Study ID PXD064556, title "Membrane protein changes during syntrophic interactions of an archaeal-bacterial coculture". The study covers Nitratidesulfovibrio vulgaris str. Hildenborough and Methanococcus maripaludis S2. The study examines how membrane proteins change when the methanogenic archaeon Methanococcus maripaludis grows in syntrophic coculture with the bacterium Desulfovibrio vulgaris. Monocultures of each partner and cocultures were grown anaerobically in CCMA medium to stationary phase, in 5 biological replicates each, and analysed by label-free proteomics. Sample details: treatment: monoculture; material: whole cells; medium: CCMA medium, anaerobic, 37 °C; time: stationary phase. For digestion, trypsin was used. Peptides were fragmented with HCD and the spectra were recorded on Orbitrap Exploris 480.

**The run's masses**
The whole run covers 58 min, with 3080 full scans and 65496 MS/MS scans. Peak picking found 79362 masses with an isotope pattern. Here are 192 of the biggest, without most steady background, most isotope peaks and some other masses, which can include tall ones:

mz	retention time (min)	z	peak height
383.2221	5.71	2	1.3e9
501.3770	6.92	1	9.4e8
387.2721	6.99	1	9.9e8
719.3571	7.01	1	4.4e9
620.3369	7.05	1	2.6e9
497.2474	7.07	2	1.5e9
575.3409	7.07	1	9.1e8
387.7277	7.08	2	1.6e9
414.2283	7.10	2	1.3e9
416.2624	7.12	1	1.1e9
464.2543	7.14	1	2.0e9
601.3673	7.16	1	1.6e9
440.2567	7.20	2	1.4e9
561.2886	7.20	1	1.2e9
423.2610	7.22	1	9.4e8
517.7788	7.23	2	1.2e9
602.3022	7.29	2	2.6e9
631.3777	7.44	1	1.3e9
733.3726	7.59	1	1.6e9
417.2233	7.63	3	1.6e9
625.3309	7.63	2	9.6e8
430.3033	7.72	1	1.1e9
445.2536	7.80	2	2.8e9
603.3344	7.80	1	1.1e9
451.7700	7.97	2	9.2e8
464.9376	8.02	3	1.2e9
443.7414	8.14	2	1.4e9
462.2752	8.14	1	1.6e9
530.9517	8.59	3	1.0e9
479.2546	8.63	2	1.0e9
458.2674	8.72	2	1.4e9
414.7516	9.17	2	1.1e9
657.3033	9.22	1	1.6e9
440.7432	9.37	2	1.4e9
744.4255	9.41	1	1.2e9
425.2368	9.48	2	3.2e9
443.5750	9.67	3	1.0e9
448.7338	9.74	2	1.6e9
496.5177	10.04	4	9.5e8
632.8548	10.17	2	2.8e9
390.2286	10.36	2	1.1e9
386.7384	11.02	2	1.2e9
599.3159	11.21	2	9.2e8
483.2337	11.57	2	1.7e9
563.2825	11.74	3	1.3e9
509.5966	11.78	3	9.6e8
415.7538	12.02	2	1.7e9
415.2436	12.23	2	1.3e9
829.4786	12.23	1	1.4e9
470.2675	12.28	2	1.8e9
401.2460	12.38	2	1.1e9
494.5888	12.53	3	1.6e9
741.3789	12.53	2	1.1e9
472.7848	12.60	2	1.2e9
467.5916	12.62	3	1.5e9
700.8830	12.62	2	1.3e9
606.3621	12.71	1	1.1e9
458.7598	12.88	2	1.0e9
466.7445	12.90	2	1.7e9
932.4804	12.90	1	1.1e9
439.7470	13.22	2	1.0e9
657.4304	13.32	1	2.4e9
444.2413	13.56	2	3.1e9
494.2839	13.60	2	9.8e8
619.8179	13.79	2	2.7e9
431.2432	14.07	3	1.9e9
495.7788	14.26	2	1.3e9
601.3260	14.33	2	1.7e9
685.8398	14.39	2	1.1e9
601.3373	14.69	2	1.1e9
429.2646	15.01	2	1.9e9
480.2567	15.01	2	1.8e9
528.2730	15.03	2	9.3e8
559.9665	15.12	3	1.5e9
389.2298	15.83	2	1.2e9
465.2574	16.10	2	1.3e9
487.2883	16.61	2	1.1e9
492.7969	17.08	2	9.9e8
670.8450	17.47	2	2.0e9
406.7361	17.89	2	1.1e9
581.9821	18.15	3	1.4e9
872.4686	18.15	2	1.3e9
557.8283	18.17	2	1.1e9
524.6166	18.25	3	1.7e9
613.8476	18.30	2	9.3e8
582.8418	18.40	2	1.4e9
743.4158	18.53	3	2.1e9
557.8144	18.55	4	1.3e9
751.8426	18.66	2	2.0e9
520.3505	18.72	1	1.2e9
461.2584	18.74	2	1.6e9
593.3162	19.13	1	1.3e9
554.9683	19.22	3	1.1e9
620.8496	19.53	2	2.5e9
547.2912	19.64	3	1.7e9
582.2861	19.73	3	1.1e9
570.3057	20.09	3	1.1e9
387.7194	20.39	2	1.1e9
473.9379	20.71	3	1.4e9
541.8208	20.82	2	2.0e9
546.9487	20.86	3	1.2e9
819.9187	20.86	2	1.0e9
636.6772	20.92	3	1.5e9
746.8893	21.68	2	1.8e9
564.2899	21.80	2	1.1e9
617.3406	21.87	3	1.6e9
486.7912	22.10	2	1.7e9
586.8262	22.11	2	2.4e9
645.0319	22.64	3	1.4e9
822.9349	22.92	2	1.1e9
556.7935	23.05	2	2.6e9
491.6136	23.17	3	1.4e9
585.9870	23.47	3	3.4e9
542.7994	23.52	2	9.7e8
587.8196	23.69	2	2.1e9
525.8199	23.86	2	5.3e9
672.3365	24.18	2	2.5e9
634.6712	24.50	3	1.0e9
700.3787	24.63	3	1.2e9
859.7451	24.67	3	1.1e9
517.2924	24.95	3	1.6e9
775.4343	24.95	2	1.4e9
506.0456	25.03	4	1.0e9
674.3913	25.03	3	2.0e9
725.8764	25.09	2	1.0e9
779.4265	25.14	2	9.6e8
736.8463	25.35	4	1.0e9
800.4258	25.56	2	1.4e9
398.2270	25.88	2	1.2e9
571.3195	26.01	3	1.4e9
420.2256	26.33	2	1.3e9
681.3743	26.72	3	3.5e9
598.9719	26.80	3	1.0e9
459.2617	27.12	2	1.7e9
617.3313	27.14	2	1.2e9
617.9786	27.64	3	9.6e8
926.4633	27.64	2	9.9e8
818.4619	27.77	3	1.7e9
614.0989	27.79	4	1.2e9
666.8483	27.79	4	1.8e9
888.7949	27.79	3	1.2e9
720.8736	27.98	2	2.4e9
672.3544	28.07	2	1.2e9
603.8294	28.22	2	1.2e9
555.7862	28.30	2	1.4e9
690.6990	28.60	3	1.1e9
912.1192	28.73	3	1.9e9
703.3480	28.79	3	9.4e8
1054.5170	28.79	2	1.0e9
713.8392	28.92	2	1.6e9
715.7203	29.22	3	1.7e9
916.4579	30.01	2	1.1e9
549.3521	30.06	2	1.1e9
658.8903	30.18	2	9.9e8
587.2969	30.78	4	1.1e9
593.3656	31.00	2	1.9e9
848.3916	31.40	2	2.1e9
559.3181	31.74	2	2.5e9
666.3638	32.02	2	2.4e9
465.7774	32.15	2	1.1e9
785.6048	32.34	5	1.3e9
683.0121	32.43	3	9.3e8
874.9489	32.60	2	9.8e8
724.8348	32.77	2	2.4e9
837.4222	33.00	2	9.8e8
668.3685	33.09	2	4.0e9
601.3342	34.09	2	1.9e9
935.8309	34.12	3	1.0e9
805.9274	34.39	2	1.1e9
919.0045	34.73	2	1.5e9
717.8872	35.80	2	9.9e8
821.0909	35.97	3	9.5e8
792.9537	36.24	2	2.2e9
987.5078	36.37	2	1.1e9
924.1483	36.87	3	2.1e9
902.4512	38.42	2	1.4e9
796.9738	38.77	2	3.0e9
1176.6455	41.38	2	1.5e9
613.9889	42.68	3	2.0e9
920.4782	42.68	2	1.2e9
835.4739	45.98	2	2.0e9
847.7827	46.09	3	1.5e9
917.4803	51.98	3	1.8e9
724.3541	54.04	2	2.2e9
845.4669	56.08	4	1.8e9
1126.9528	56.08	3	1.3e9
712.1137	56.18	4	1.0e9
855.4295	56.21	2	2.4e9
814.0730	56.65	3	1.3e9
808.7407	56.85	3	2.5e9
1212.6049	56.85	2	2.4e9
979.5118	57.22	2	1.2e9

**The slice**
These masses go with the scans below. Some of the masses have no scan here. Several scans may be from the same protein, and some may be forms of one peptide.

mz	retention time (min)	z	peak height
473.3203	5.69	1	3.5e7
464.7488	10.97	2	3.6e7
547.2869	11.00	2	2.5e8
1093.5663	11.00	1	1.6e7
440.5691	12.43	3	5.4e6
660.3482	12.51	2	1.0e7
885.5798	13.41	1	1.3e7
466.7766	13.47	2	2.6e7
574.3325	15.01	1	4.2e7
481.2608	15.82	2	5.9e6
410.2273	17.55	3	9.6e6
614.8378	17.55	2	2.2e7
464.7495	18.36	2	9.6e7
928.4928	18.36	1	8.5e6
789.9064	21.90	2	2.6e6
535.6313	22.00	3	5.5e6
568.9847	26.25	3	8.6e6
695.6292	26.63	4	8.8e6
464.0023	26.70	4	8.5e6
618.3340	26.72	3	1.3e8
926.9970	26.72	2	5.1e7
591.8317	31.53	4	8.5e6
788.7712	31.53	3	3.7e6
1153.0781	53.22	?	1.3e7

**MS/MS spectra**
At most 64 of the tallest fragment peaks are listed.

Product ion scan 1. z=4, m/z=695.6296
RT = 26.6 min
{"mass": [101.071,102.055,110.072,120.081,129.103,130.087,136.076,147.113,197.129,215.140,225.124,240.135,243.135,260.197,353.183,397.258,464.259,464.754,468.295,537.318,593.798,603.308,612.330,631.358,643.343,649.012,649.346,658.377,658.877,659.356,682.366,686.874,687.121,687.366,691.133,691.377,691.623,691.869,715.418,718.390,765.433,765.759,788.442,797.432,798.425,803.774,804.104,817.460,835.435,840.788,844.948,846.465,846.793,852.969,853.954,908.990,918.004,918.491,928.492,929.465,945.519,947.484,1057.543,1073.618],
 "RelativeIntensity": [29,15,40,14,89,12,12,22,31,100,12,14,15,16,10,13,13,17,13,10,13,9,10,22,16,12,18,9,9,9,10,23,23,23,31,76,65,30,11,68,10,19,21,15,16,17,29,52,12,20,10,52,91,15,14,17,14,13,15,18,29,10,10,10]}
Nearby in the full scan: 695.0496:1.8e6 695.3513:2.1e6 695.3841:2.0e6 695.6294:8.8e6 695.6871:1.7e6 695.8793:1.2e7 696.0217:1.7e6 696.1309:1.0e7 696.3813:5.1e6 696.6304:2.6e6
Plausible peptides:
#1 EIQDGRFTKEFLLEKQVSYAHLK 99%
Ion assignments: 101.071 Q immonium, 102.055 a1, 110.072 H immonium, 120.081 F immonium, 129.103 y1-18, 130.087 y1-17, 136.076 Y immonium, 147.113 y1, 215.140 a2, 225.124 b2-18, 240.135 y6^3, 243.135 b2, 260.197 y2, 353.183 b3-18, 397.258 y3, 464.259 y8-18^2, 464.754 y8-17^2, 468.295 y4, 537.318 y9^2, 593.798 b10-18^2, 612.330 b15^3, 631.358 y5, 658.377 y11^2, 658.877 y11^2 M+1, 691.133 precursor-18^4, 691.377 precursor-17^4, 691.623 precursor-17^4 M+1, 691.869 precursor-17^4 M+2, 718.390 y6, 765.433 y19^3, 788.442 y13^2, 803.774 y20^3, 804.104 y20^3 M+1, 817.460 y7, 844.948 b14-18^2, 846.465 y21^3, 846.793 y21^3 M+1, 852.969 y14^2, 853.954 b14^2, 908.990 b15-18^2, 918.004 b15^2, 928.492 y8-17, 929.465 b8-18, 945.519 y8, 1057.543 b9-18, 1073.618 y9

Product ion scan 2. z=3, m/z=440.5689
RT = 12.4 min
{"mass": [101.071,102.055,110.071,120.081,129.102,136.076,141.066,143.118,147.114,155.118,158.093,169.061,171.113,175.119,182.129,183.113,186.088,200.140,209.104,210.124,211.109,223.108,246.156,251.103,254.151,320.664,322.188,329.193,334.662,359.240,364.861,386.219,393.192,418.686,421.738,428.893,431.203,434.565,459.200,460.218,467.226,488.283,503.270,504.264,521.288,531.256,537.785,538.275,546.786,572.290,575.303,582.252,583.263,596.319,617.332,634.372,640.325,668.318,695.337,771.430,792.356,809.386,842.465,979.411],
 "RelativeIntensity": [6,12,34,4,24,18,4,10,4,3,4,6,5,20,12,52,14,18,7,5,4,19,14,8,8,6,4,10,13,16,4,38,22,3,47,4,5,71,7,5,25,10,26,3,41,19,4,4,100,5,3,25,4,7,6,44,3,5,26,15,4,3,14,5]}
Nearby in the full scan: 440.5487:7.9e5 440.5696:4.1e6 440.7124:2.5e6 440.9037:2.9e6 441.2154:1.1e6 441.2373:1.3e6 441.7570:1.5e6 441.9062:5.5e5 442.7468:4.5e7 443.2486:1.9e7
Plausible peptides:
#1 QVSYAHLKSMR 99%
Ion assignments: 101.071 a1, 110.071 H immonium, 136.076 Y immonium, 158.093 y1-17, 175.119 y1, 200.140 a2, 209.104 internal AH, 210.124 b2-18, 211.109 b2-17, 223.108 internal SY-28, 251.103 internal SY, 322.188 internal AHL, 334.662 b6-18^2, 364.861 y9^3, 386.219 y6^2, 393.192 y3, 421.738 y7^2, 434.565 precursor-18^3, 459.200 internal SYAH, 460.218 b4-18, 503.270 y8^2, 504.264 y4-17, 521.288 y4, 531.256 b5-18, 537.785 y9-18^2, 538.275 y9-17^2, 546.786 y9^2, 596.319 y10^2, 634.372 y5, 668.318 b6-18, 771.430 y6, 842.465 y7
Apparently also in the isolation window: ANLDYER [z=2] - 186.088 b2, 467.226 y3, 582.252 y4, 695.337 y5, 809.386 y6

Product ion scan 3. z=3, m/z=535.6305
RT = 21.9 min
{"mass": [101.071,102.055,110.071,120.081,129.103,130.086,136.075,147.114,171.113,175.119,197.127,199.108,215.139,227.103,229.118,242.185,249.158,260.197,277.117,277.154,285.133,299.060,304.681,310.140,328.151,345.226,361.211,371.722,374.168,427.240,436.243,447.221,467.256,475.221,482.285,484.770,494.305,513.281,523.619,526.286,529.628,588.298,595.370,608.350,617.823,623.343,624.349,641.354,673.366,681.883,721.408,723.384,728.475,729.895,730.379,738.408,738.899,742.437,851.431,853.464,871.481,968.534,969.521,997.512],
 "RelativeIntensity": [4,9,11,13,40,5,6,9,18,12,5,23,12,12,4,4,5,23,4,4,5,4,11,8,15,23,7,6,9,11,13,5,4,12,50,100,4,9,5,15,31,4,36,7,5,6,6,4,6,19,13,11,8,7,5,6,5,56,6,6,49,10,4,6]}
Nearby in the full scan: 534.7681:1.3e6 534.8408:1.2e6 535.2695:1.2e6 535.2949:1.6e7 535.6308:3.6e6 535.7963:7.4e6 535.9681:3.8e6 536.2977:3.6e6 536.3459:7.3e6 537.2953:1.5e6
Plausible peptides:
#1 EILREIQDGRFTK 99%
Ion assignments: 101.071 Q immonium, 102.055 a1, 120.081 F immonium, 129.103 y1-18, 130.086 y1-17, 147.114 y1, 215.139 a2, 304.681 y5^2, 494.305 b4-18, 529.628 precursor-18^3, 608.350 y5, 623.343 b5-18, 641.354 b5, 673.366 y11-17^2, 681.883 y11^2, 723.384 y6, 729.895 b12^2, 738.408 y12^2, 851.431 y7, 997.512 b8
Apparently also in the isolation window: TPEFIHGLR [z=2] - 175.119 y1, 199.108 b2, 328.151 b3, 345.226 y3, 475.221 b4, 482.285 y4, 595.370 y5, 742.437 y6, 871.481 y7, 968.534 y8

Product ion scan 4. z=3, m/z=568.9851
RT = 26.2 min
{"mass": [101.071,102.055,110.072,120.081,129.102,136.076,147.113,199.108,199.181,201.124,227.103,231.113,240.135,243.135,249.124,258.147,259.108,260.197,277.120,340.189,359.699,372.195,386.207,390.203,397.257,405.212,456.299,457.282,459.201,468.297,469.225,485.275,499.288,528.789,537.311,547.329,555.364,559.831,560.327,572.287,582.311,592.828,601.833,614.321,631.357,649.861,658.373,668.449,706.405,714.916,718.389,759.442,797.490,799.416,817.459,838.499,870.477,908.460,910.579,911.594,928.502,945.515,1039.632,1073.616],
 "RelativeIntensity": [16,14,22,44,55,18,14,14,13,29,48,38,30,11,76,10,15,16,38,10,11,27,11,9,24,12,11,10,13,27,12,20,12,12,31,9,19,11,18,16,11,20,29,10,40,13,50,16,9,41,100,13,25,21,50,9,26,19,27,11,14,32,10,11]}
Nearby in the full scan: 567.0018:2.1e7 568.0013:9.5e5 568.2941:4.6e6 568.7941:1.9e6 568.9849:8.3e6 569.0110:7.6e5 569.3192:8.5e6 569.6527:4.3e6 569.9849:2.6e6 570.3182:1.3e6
Against scan 1, this peptide measures about 1074.56 Da lighter. Recurring here: that scan's y4, y5, y6, y7, y8, y9, y9^2 and y11^2.
Plausible peptides:
#1 EFLLEKQVSYAHLK 99%
Ion assignments: 101.071 Q immonium, 102.055 a1, 110.072 H immonium, 120.081 F immonium, 129.102 y1-18, 136.076 Y immonium, 147.113 y1, 240.135 internal EK-18, 243.135 internal LE, 249.124 a2, 258.147 internal EK, 259.108 b2-18, 260.197 y2, 277.120 b2, 359.699 y6^2, 372.195 b3-18, 386.207 internal EKQ, 390.203 b3, 397.257 y3, 459.201 internal SYAH, 468.297 y4, 485.275 b4-18, 499.288 internal LEKQ, 528.789 b9-18^2, 537.311 y9^2, 592.828 y10-18^2, 601.833 y10^2, 614.321 b5-18, 631.357 y5, 649.861 y11-17^2, 658.373 y11^2, 706.405 y12-17^2, 714.916 y12^2, 718.389 y6, 817.459 y7, 870.477 b7-18, 945.515 y8, 1073.616 y9

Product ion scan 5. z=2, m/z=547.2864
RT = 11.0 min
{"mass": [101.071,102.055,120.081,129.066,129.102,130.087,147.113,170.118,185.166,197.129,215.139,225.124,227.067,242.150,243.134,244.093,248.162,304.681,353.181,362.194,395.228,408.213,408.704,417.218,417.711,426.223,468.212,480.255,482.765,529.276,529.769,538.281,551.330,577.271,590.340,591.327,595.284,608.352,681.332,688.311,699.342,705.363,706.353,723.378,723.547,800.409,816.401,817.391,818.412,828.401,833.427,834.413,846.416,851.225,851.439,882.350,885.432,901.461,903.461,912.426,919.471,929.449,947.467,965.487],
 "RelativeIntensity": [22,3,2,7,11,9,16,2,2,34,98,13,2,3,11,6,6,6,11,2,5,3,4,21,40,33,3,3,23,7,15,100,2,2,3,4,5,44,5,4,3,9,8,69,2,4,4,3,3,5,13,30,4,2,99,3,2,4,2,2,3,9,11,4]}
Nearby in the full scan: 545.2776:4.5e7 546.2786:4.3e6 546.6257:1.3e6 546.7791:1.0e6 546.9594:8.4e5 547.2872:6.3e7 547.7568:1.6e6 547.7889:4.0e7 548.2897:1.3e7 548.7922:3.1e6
Compared with scan 3, the neutral mass is about 511.31 Da lighter. Recurring here: scan 3's y1, y5, y5^2, y6 and y7. Shifted by that mass, divided by the ion's charge: scan 3's y11^2 to 426.223 (y7^2 here), y12^2 to 482.765 (y8^2 here).
Plausible peptides:
#1 EIQDGRFTK 99%
Ion assignments: 101.071 Q immonium, 102.055 a1, 120.081 F immonium, 129.102 y1-18, 130.087 y1-17, 147.113 y1, 215.139 a2, 225.124 b2-18, 242.150 internal IQ, 243.134 b2, 244.093 internal QD, 248.162 y2, 304.681 y5^2, 353.181 b3-18, 362.194 y6^2, 395.228 y3, 417.218 y7-18^2, 417.711 y7-17^2, 426.223 y7^2, 468.212 b4-18, 482.765 y8^2, 538.281 precursor-18^2, 551.330 y4, 590.340 y5-18, 591.327 y5-17, 608.352 y5, 681.332 b6-18, 699.342 b6, 705.363 y6-18, 706.353 y6-17, 723.378 y6, 818.412 a7, 828.401 b7-18, 833.427 y7-18, 834.413 y7-17, 846.416 b7, 851.439 y7, 919.471 a8, 929.449 b8-18, 947.467 b8

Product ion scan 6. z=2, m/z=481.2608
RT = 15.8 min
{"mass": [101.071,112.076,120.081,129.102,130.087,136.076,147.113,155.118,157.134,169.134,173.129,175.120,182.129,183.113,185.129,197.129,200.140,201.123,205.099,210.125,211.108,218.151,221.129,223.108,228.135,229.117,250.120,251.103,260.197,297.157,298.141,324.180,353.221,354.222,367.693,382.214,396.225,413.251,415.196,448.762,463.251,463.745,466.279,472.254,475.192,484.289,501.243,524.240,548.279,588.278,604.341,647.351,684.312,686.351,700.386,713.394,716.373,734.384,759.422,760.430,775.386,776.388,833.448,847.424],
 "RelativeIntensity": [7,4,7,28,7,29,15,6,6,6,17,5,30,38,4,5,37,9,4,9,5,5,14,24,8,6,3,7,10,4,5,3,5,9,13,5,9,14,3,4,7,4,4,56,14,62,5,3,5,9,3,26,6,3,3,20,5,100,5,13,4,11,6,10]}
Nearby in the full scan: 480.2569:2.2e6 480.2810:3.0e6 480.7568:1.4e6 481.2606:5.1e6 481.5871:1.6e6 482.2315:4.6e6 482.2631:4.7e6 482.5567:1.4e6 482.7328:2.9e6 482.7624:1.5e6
Relative to scan 2, this peptide measures about 358.18 Da lighter. Moved by the same mass, divided by the ion's charge: scan 2's y6 to 413.251 (y3 here), y7 to 484.289 (y4 here), y8^2 to 324.180 (y5^2 here), y9^2 to 367.693 (y6^2 here).
Plausible peptides:
#1 QVSYAH(+15.99)LK 90%
Ion assignments: 101.071 a1, 129.102 y1-18, 130.087 y1-17, 136.076 Y immonium, 147.113 y1, 200.140 a2, 210.125 b2-18, 211.108 b2-17, 223.108 internal SY-28, 228.135 b2, 251.103 internal SY, 260.197 y2, 297.157 b3-18, 298.141 b3-17, 324.180 y5^2, 367.693 y6^2, 396.225 y3-17, 413.251 y3, 466.279 y4-18, 472.254 precursor-18^2, 475.192 internal SYAH(+15.99), 484.289 y4, 501.243 internal YAH(+15.99)L, 647.351 y5, 684.312 b6-18, 716.373 y6-18, 734.384 y6, 833.448 y7

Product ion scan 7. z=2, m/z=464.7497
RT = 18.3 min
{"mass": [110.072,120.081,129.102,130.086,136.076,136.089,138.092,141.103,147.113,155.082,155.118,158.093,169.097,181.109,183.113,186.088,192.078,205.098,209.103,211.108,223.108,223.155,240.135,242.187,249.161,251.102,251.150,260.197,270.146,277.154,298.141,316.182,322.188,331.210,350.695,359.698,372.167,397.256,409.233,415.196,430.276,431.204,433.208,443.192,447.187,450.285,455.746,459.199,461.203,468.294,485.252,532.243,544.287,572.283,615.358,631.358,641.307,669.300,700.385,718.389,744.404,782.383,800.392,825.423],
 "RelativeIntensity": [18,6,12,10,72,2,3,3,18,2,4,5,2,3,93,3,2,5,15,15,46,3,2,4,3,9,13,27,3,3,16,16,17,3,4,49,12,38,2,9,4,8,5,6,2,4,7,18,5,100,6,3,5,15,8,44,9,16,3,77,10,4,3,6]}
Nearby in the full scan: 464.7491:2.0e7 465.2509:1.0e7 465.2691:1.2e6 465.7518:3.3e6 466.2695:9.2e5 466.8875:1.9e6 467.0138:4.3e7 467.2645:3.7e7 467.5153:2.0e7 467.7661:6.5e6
Compared with scan 4, the neutral mass is about 776.45 Da lighter. Recurring here: scan 4's y1, y2, y3, y4, y5, y6 and y6^2.
Plausible peptides:
#1 (-17.03)-QVSYAHLK 99%
Ion assignments: 110.072 H immonium, 129.102 y1-18, 130.086 y1-17, 136.076 Y immonium, 147.113 y1, 181.109 internal AH-28, 183.113 a2, 209.103 internal AH, 211.108 b2, 223.108 internal SY-28, 223.155 internal HL-28, 242.187 y2-18, 251.102 internal SY, 251.150 internal HL, 260.197 y2, 270.146 a3, 298.141 b3, 316.182 y5^2, 322.188 internal AHL, 350.695 y6-18^2, 359.698 y6^2, 372.167 internal YAH, 397.256 y3, 409.233 y7^2, 433.208 a4, 443.192 b4-18, 450.285 y4-18, 455.746 precursor-18^2, 459.199 internal SYAH, 461.203 b4, 468.294 y4, 485.252 internal YAHL, 532.243 b5, 631.358 y5, 641.307 a6, 669.300 b6, 700.385 y6-18, 718.389 y6, 782.383 b7

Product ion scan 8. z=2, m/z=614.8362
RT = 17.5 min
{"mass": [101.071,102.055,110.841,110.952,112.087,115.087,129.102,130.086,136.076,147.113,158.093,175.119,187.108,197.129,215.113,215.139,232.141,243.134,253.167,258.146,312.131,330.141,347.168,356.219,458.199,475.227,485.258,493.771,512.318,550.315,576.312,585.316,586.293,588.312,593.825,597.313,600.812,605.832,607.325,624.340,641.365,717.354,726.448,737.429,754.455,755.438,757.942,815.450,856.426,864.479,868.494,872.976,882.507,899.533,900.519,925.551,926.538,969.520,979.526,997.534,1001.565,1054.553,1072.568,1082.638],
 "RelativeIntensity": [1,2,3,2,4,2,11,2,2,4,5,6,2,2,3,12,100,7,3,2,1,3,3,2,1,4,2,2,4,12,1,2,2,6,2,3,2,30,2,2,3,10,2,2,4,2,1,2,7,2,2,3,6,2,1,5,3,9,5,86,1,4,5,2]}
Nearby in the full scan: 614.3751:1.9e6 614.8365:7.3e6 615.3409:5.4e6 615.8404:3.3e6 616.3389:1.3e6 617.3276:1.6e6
Relative to scan 3, the neutral mass is about 376.21 Da lighter. Recurring here: scan 3's b5 and b8. Moved by the same mass, divided by the ion's charge: that scan's y5 to 232.141 (y2 here), y6 to 347.168 (y3 here), y7 to 475.227 (y4 here), y11^2 to 493.771 (y8^2 here), y12^2 to 550.315 (y9^2 here).
Plausible peptides:
#1 EILREIQDGR 99%
Ion assignments: 101.071 Q immonium, 102.055 a1, 112.087 R-17 immonium, 158.093 y1-17, 175.119 y1, 215.113 y2-17, 215.139 a2, 232.141 y2, 243.134 b2, 330.141 y3-17, 347.168 y3, 356.219 b3, 458.199 y4-17, 475.227 y4, 485.258 y8-17^2, 493.771 y8^2, 512.318 b4, 550.315 y9^2, 588.312 y5, 605.832 precursor-18^2, 624.340 b5-17, 641.365 b5, 717.354 y6, 856.426 y7-17, 882.507 b7, 969.520 y8-17, 979.526 b8-18, 997.534 b8, 1054.553 b9

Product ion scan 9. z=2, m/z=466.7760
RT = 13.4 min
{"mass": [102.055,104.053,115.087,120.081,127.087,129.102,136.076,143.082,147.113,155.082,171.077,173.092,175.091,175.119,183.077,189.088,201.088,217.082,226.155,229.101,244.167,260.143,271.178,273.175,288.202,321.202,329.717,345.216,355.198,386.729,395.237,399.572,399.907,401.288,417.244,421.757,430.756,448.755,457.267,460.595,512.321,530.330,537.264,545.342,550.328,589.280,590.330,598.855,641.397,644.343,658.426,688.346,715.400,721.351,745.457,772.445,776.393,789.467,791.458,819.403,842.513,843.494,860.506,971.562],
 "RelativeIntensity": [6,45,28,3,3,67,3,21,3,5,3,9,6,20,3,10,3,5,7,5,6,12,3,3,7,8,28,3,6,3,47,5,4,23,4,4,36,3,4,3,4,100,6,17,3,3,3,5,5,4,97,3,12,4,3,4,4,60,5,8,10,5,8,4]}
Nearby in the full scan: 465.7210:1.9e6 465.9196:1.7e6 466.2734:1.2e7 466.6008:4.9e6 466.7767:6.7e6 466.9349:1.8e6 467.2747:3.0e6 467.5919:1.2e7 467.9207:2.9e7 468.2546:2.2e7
Plausible peptides:
#1 AAMKEILR via the M+1 peak 99%
Ion assignments: 102.055 E immonium, 104.053 M immonium, 115.087 a2, 143.082 b2, 175.119 y1, 260.143 internal MK, 271.178 y2-17, 288.202 y2, 321.202 y5-17^2, 329.717 y5^2, 395.237 y6^2, 401.288 y3, 430.756 y7^2, 457.267 precursor-18^2, 512.321 y4-18, 530.330 y4, 641.397 y5-17, 644.343 b6, 658.426 y5, 772.445 y6-17, 789.467 y6, 860.506 y7

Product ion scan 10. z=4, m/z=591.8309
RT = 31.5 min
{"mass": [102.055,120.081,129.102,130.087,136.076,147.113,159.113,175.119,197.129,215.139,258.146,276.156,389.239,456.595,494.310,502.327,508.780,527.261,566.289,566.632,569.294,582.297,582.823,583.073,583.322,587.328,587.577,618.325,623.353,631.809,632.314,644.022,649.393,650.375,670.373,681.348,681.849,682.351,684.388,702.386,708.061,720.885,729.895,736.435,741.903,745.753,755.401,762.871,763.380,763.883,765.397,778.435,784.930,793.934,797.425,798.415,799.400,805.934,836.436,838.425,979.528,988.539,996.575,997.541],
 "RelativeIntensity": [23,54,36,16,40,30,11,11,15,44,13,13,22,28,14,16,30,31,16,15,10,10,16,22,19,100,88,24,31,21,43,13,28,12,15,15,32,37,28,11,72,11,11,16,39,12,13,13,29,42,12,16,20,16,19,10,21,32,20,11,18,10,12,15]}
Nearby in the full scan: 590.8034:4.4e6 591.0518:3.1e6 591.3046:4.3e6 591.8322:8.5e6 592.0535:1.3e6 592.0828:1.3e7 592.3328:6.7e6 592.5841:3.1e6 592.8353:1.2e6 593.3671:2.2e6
Compared with scan 3, this peptide measures about 759.42 Da heavier. Shared peaks include scan 3's b12^2 and y1. Moved by the same mass, divided by the ion's charge: scan 3's y5^2 to 684.388 (y11^2 here).
Plausible peptides:
#1 EILREIQDGRFTKEFLLEK 99%
Ion assignments: 102.055 a1, 120.081 F immonium, 129.102 y1-18, 130.087 y1-17, 147.113 y1, 215.139 a2, 258.146 y2-18, 276.156 y2, 389.239 y3, 456.595 y11^3, 494.310 b4-18, 502.327 y4, 587.328 precursor-18^4, 587.577 precursor-17^4, 618.325 y15^3, 623.353 b5-18, 649.393 y5, 670.373 y16^3, 684.388 y11^2, 708.061 y17^3, 720.885 b12-18^2, 729.895 b12^2, 736.435 b6-18, 741.903 y12^2, 745.753 y18^3, 778.435 y6, 784.930 b13-18^2, 793.934 b13^2, 797.425 y13-17^2, 805.934 y13^2, 979.528 b8-18, 988.539 b16^2, 997.541 b8

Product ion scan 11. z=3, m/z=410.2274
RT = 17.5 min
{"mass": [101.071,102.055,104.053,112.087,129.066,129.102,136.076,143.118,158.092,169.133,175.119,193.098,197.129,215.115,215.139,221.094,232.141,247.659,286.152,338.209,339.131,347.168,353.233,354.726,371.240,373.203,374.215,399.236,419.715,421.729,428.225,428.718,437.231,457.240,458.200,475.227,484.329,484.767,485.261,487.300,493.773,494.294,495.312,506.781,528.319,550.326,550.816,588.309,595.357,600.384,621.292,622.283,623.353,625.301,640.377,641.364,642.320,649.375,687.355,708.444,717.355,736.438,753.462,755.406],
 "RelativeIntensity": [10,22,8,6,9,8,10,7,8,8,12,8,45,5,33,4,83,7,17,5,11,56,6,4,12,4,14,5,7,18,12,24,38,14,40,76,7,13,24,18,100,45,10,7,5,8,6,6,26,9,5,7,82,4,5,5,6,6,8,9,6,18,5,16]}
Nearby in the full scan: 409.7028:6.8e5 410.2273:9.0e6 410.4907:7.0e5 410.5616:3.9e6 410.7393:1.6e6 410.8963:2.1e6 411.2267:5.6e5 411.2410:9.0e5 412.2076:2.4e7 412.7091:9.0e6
The same neutral mass as scan 8, in a different charge state and at about the same time. Shared peaks include scan 8's b5, y1, y2, y3, y4, y5, y6 and y8^2.
Plausible peptides:
#1 EILREIQDGR 99%
Ion assignments: 101.071 Q immonium, 102.055 a1, 112.087 R-17 immonium, 158.092 y1-17, 175.119 y1, 215.115 y2-17, 215.139 a2, 232.141 y2, 247.659 b4-18^2, 286.152 internal RE, 338.209 b3-18, 347.168 y3, 399.236 internal LRE, 428.225 y7-18^2, 428.718 y7-17^2, 437.231 y7^2, 458.200 y4-17, 475.227 y4, 484.767 y8-18^2, 485.261 y8-17^2, 493.773 y8^2, 588.309 y5, 623.353 b5-18, 641.364 b5, 717.355 y6, 736.438 b6-18

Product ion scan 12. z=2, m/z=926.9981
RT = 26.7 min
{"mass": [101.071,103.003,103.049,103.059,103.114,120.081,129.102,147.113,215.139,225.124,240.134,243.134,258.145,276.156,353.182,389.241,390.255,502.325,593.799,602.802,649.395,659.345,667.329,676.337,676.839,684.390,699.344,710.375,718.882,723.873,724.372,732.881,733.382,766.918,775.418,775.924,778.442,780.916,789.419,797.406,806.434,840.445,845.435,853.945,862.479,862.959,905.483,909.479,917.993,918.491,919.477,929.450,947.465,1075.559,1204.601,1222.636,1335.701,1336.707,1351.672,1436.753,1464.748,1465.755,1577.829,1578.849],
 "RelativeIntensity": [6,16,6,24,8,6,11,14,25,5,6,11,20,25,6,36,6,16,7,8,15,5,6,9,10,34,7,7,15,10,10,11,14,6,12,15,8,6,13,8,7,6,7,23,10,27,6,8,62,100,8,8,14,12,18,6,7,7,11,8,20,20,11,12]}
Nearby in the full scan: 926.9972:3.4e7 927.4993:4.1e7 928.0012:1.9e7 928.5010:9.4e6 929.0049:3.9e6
Compared with scan 10, this peptide measures about 511.31 Da lighter. Recurring here: that scan's y1, y2, y3, y4, y5, y6 and y11^2. Moved by the same mass, divided by the ion's charge: that scan's b16^2 to 732.881 (b12^2 here).
Plausible peptides:
#1 EIQDGRFTKEFLLEK 99%
Ion assignments: 101.071 Q immonium, 120.081 F immonium, 129.102 y1-18, 147.113 y1, 215.139 a2, 225.124 b2-18, 243.134 b2, 258.145 y2-18, 276.156 y2, 353.182 b3-18, 389.241 y3, 502.325 y4, 593.799 b10-18^2, 602.802 b10^2, 649.395 y5, 667.329 b11-18^2, 676.337 b11^2, 676.839 b11^2 M+1, 684.390 y11^2, 699.344 b6, 723.873 b12-18^2, 724.372 b12-17^2, 732.881 b12^2, 733.382 b12^2 M+1, 778.442 y6, 780.916 b13-17^2, 789.419 b13^2, 845.435 b14-17^2, 853.945 b14^2, 862.479 y14^2, 917.993 precursor-18^2, 918.491 precursor-17^2, 929.450 b8-18, 947.465 b8, 1075.559 b9, 1204.601 b10, 1351.672 b11, 1436.753 a12, 1464.748 b12, 1465.755 b12 M+1, 1577.829 b13

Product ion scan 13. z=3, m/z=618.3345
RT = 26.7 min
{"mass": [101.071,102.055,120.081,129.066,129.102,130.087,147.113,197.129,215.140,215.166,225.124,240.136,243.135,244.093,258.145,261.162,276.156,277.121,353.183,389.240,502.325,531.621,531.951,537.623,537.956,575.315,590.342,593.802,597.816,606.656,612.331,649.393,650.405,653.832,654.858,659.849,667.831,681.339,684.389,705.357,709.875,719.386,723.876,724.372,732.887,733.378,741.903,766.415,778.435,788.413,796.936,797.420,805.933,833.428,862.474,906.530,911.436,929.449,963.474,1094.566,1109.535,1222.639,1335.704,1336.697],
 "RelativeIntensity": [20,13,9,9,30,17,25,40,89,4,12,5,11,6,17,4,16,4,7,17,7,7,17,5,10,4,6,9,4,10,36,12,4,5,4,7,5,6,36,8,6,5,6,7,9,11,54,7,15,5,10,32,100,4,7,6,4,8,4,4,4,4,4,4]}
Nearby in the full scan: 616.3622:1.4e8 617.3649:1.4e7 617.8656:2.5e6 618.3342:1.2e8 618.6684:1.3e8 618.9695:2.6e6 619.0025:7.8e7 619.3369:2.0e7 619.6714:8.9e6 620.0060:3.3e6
Same neutral mass as scan 12, in a different charge state and at about the same time. Recurring here: scan 12's y1, y2, y3, y4, y5, y6, y11^2 and y14^2.
Plausible peptides:
#1 EIQDGRFTKEFLLEK 99%
Ion assignments: 101.071 Q immonium, 102.055 a1, 120.081 F immonium, 129.102 y1-18, 130.087 y1-17, 147.113 y1, 215.140 a2, 225.124 b2-18, 243.135 b2, 244.093 internal QD, 258.145 y2-18, 261.162 internal FL, 276.156 y2, 277.121 internal EF, 353.183 b3-18, 389.240 y3, 502.325 y4, 537.623 y13^3, 575.315 y14^3, 593.802 b10-18^2, 612.331 precursor-18^3, 649.393 y5, 681.339 b6-18, 684.389 y11^2, 723.876 b12-18^2, 724.372 b12-17^2, 741.903 y12^2, 778.435 y6, 797.420 y13-17^2, 805.933 y13^2, 862.474 y14^2, 906.530 y7, 929.449 b8-18

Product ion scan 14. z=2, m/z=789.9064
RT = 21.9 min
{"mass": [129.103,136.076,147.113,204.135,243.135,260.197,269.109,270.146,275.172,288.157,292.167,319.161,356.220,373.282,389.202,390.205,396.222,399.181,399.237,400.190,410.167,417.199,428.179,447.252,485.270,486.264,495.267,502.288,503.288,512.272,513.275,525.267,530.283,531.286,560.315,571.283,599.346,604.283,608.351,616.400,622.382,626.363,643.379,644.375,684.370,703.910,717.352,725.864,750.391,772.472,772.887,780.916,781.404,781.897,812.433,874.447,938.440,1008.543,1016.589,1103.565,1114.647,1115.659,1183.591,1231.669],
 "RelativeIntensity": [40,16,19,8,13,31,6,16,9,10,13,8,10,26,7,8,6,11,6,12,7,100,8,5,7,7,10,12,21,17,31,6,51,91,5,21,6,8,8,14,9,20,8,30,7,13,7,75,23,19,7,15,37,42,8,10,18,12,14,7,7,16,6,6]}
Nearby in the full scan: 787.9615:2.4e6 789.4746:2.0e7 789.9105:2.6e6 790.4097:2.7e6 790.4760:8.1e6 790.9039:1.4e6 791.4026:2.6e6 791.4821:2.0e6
Plausible peptides: no confident match

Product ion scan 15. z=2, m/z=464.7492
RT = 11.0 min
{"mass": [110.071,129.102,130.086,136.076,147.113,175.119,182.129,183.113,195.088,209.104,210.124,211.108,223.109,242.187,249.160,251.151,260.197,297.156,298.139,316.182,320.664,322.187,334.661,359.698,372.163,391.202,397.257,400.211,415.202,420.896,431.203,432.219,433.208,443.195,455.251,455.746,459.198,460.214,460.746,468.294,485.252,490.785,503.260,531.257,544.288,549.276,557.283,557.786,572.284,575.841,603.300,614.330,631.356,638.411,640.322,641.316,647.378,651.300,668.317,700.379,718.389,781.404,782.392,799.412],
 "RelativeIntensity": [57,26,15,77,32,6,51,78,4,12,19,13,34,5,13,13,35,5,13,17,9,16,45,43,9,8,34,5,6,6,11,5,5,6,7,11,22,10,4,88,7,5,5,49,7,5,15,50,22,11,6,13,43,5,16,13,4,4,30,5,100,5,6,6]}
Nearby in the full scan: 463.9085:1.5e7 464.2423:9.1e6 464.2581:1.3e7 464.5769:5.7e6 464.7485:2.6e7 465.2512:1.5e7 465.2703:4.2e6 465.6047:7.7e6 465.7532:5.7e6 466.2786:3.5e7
The same precursor as scan 7, but 7 min earlier. Recurring here: scan 7's y1, y2, y3, y4, y5, y5^2, y6 and y6^2.
Plausible peptides:
#1 (-17.03)-QVSYAHLK 99%
Ion assignments: 110.071 H immonium, 129.102 y1-18, 130.086 y1-17, 136.076 Y immonium, 147.113 y1, 183.113 a2, 209.104 internal AH, 211.108 b2, 242.187 y2-18, 251.151 internal HL, 260.197 y2, 298.139 b3, 316.182 y5^2, 322.187 internal AHL, 359.698 y6^2, 397.257 y3, 443.195 b4-18, 455.746 precursor-18^2, 459.198 internal SYAH, 468.294 y4, 485.252 internal YAHL, 614.330 y5-17, 631.356 y5, 700.379 y6-18, 718.389 y6

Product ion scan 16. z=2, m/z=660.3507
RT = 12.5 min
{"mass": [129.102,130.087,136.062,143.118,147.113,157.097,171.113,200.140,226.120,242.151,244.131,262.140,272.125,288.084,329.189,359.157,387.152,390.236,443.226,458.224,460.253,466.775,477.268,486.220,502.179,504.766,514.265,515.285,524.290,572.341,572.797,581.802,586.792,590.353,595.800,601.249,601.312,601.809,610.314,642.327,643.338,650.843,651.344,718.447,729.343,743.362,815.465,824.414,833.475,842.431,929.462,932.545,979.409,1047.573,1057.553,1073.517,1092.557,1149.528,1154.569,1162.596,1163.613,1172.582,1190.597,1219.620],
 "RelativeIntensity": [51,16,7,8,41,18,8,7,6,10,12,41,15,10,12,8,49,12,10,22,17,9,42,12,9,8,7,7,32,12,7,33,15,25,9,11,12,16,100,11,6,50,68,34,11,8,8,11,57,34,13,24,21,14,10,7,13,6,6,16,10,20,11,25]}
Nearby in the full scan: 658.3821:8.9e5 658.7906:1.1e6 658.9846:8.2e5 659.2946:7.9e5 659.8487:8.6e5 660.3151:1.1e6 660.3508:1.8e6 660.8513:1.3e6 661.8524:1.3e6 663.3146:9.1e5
Plausible peptides:
#1 QVSYAHLKSMR 60%
#2 anything else 40%
Ion assignments: 200.140 a2, 651.344 precursor-18^2, 1092.557 y9

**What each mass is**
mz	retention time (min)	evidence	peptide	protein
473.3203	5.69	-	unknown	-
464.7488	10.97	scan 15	(-17.03)-QVSYAHLK	ilvC
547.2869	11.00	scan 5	EIQDGRFTK	ilvC
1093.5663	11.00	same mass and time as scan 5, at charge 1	EIQDGRFTK	ilvC
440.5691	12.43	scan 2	QVSYAHLKSMR	ilvC
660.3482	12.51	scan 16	QVSYAHLKSMR (uncertain)	ilvC, if the peptide is right
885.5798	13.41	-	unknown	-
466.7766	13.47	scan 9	AAMKEILR via the M+1 peak	ilvC
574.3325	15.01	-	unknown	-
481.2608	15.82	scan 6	QVSYAH(+15.99)LK	ilvC
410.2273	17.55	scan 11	EILREIQDGR	ilvC
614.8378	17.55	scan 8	EILREIQDGR	ilvC
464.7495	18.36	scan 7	(-17.03)-QVSYAHLK	ilvC
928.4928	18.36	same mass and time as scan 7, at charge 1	(-17.03)-QVSYAHLK	ilvC
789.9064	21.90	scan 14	unknown	-
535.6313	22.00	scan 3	EILREIQDGRFTK	ilvC
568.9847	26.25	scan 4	EFLLEKQVSYAHLK	ilvC
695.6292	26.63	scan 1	EIQDGRFTKEFLLEKQVSYAHLK	ilvC
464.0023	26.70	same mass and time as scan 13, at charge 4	EIQDGRFTKEFLLEK	ilvC
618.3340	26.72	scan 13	EIQDGRFTKEFLLEK	ilvC
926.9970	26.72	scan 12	EIQDGRFTKEFLLEK	ilvC
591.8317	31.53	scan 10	EILREIQDGRFTKEFLLEK	ilvC
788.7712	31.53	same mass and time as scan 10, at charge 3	EILREIQDGRFTKEFLLEK	ilvC
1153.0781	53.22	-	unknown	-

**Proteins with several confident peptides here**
- Scans 1, 2, 3, 4, 5, 6, 7, 8, 9, 10, 11, 12, 13 and 15: 10 peptides of Ketol-acid reductoisomerase (NADP(+)) (ilvC, Q6LZH4). These scans cover residues 272-305 of its 330 residues. Scan 16 may belong here too.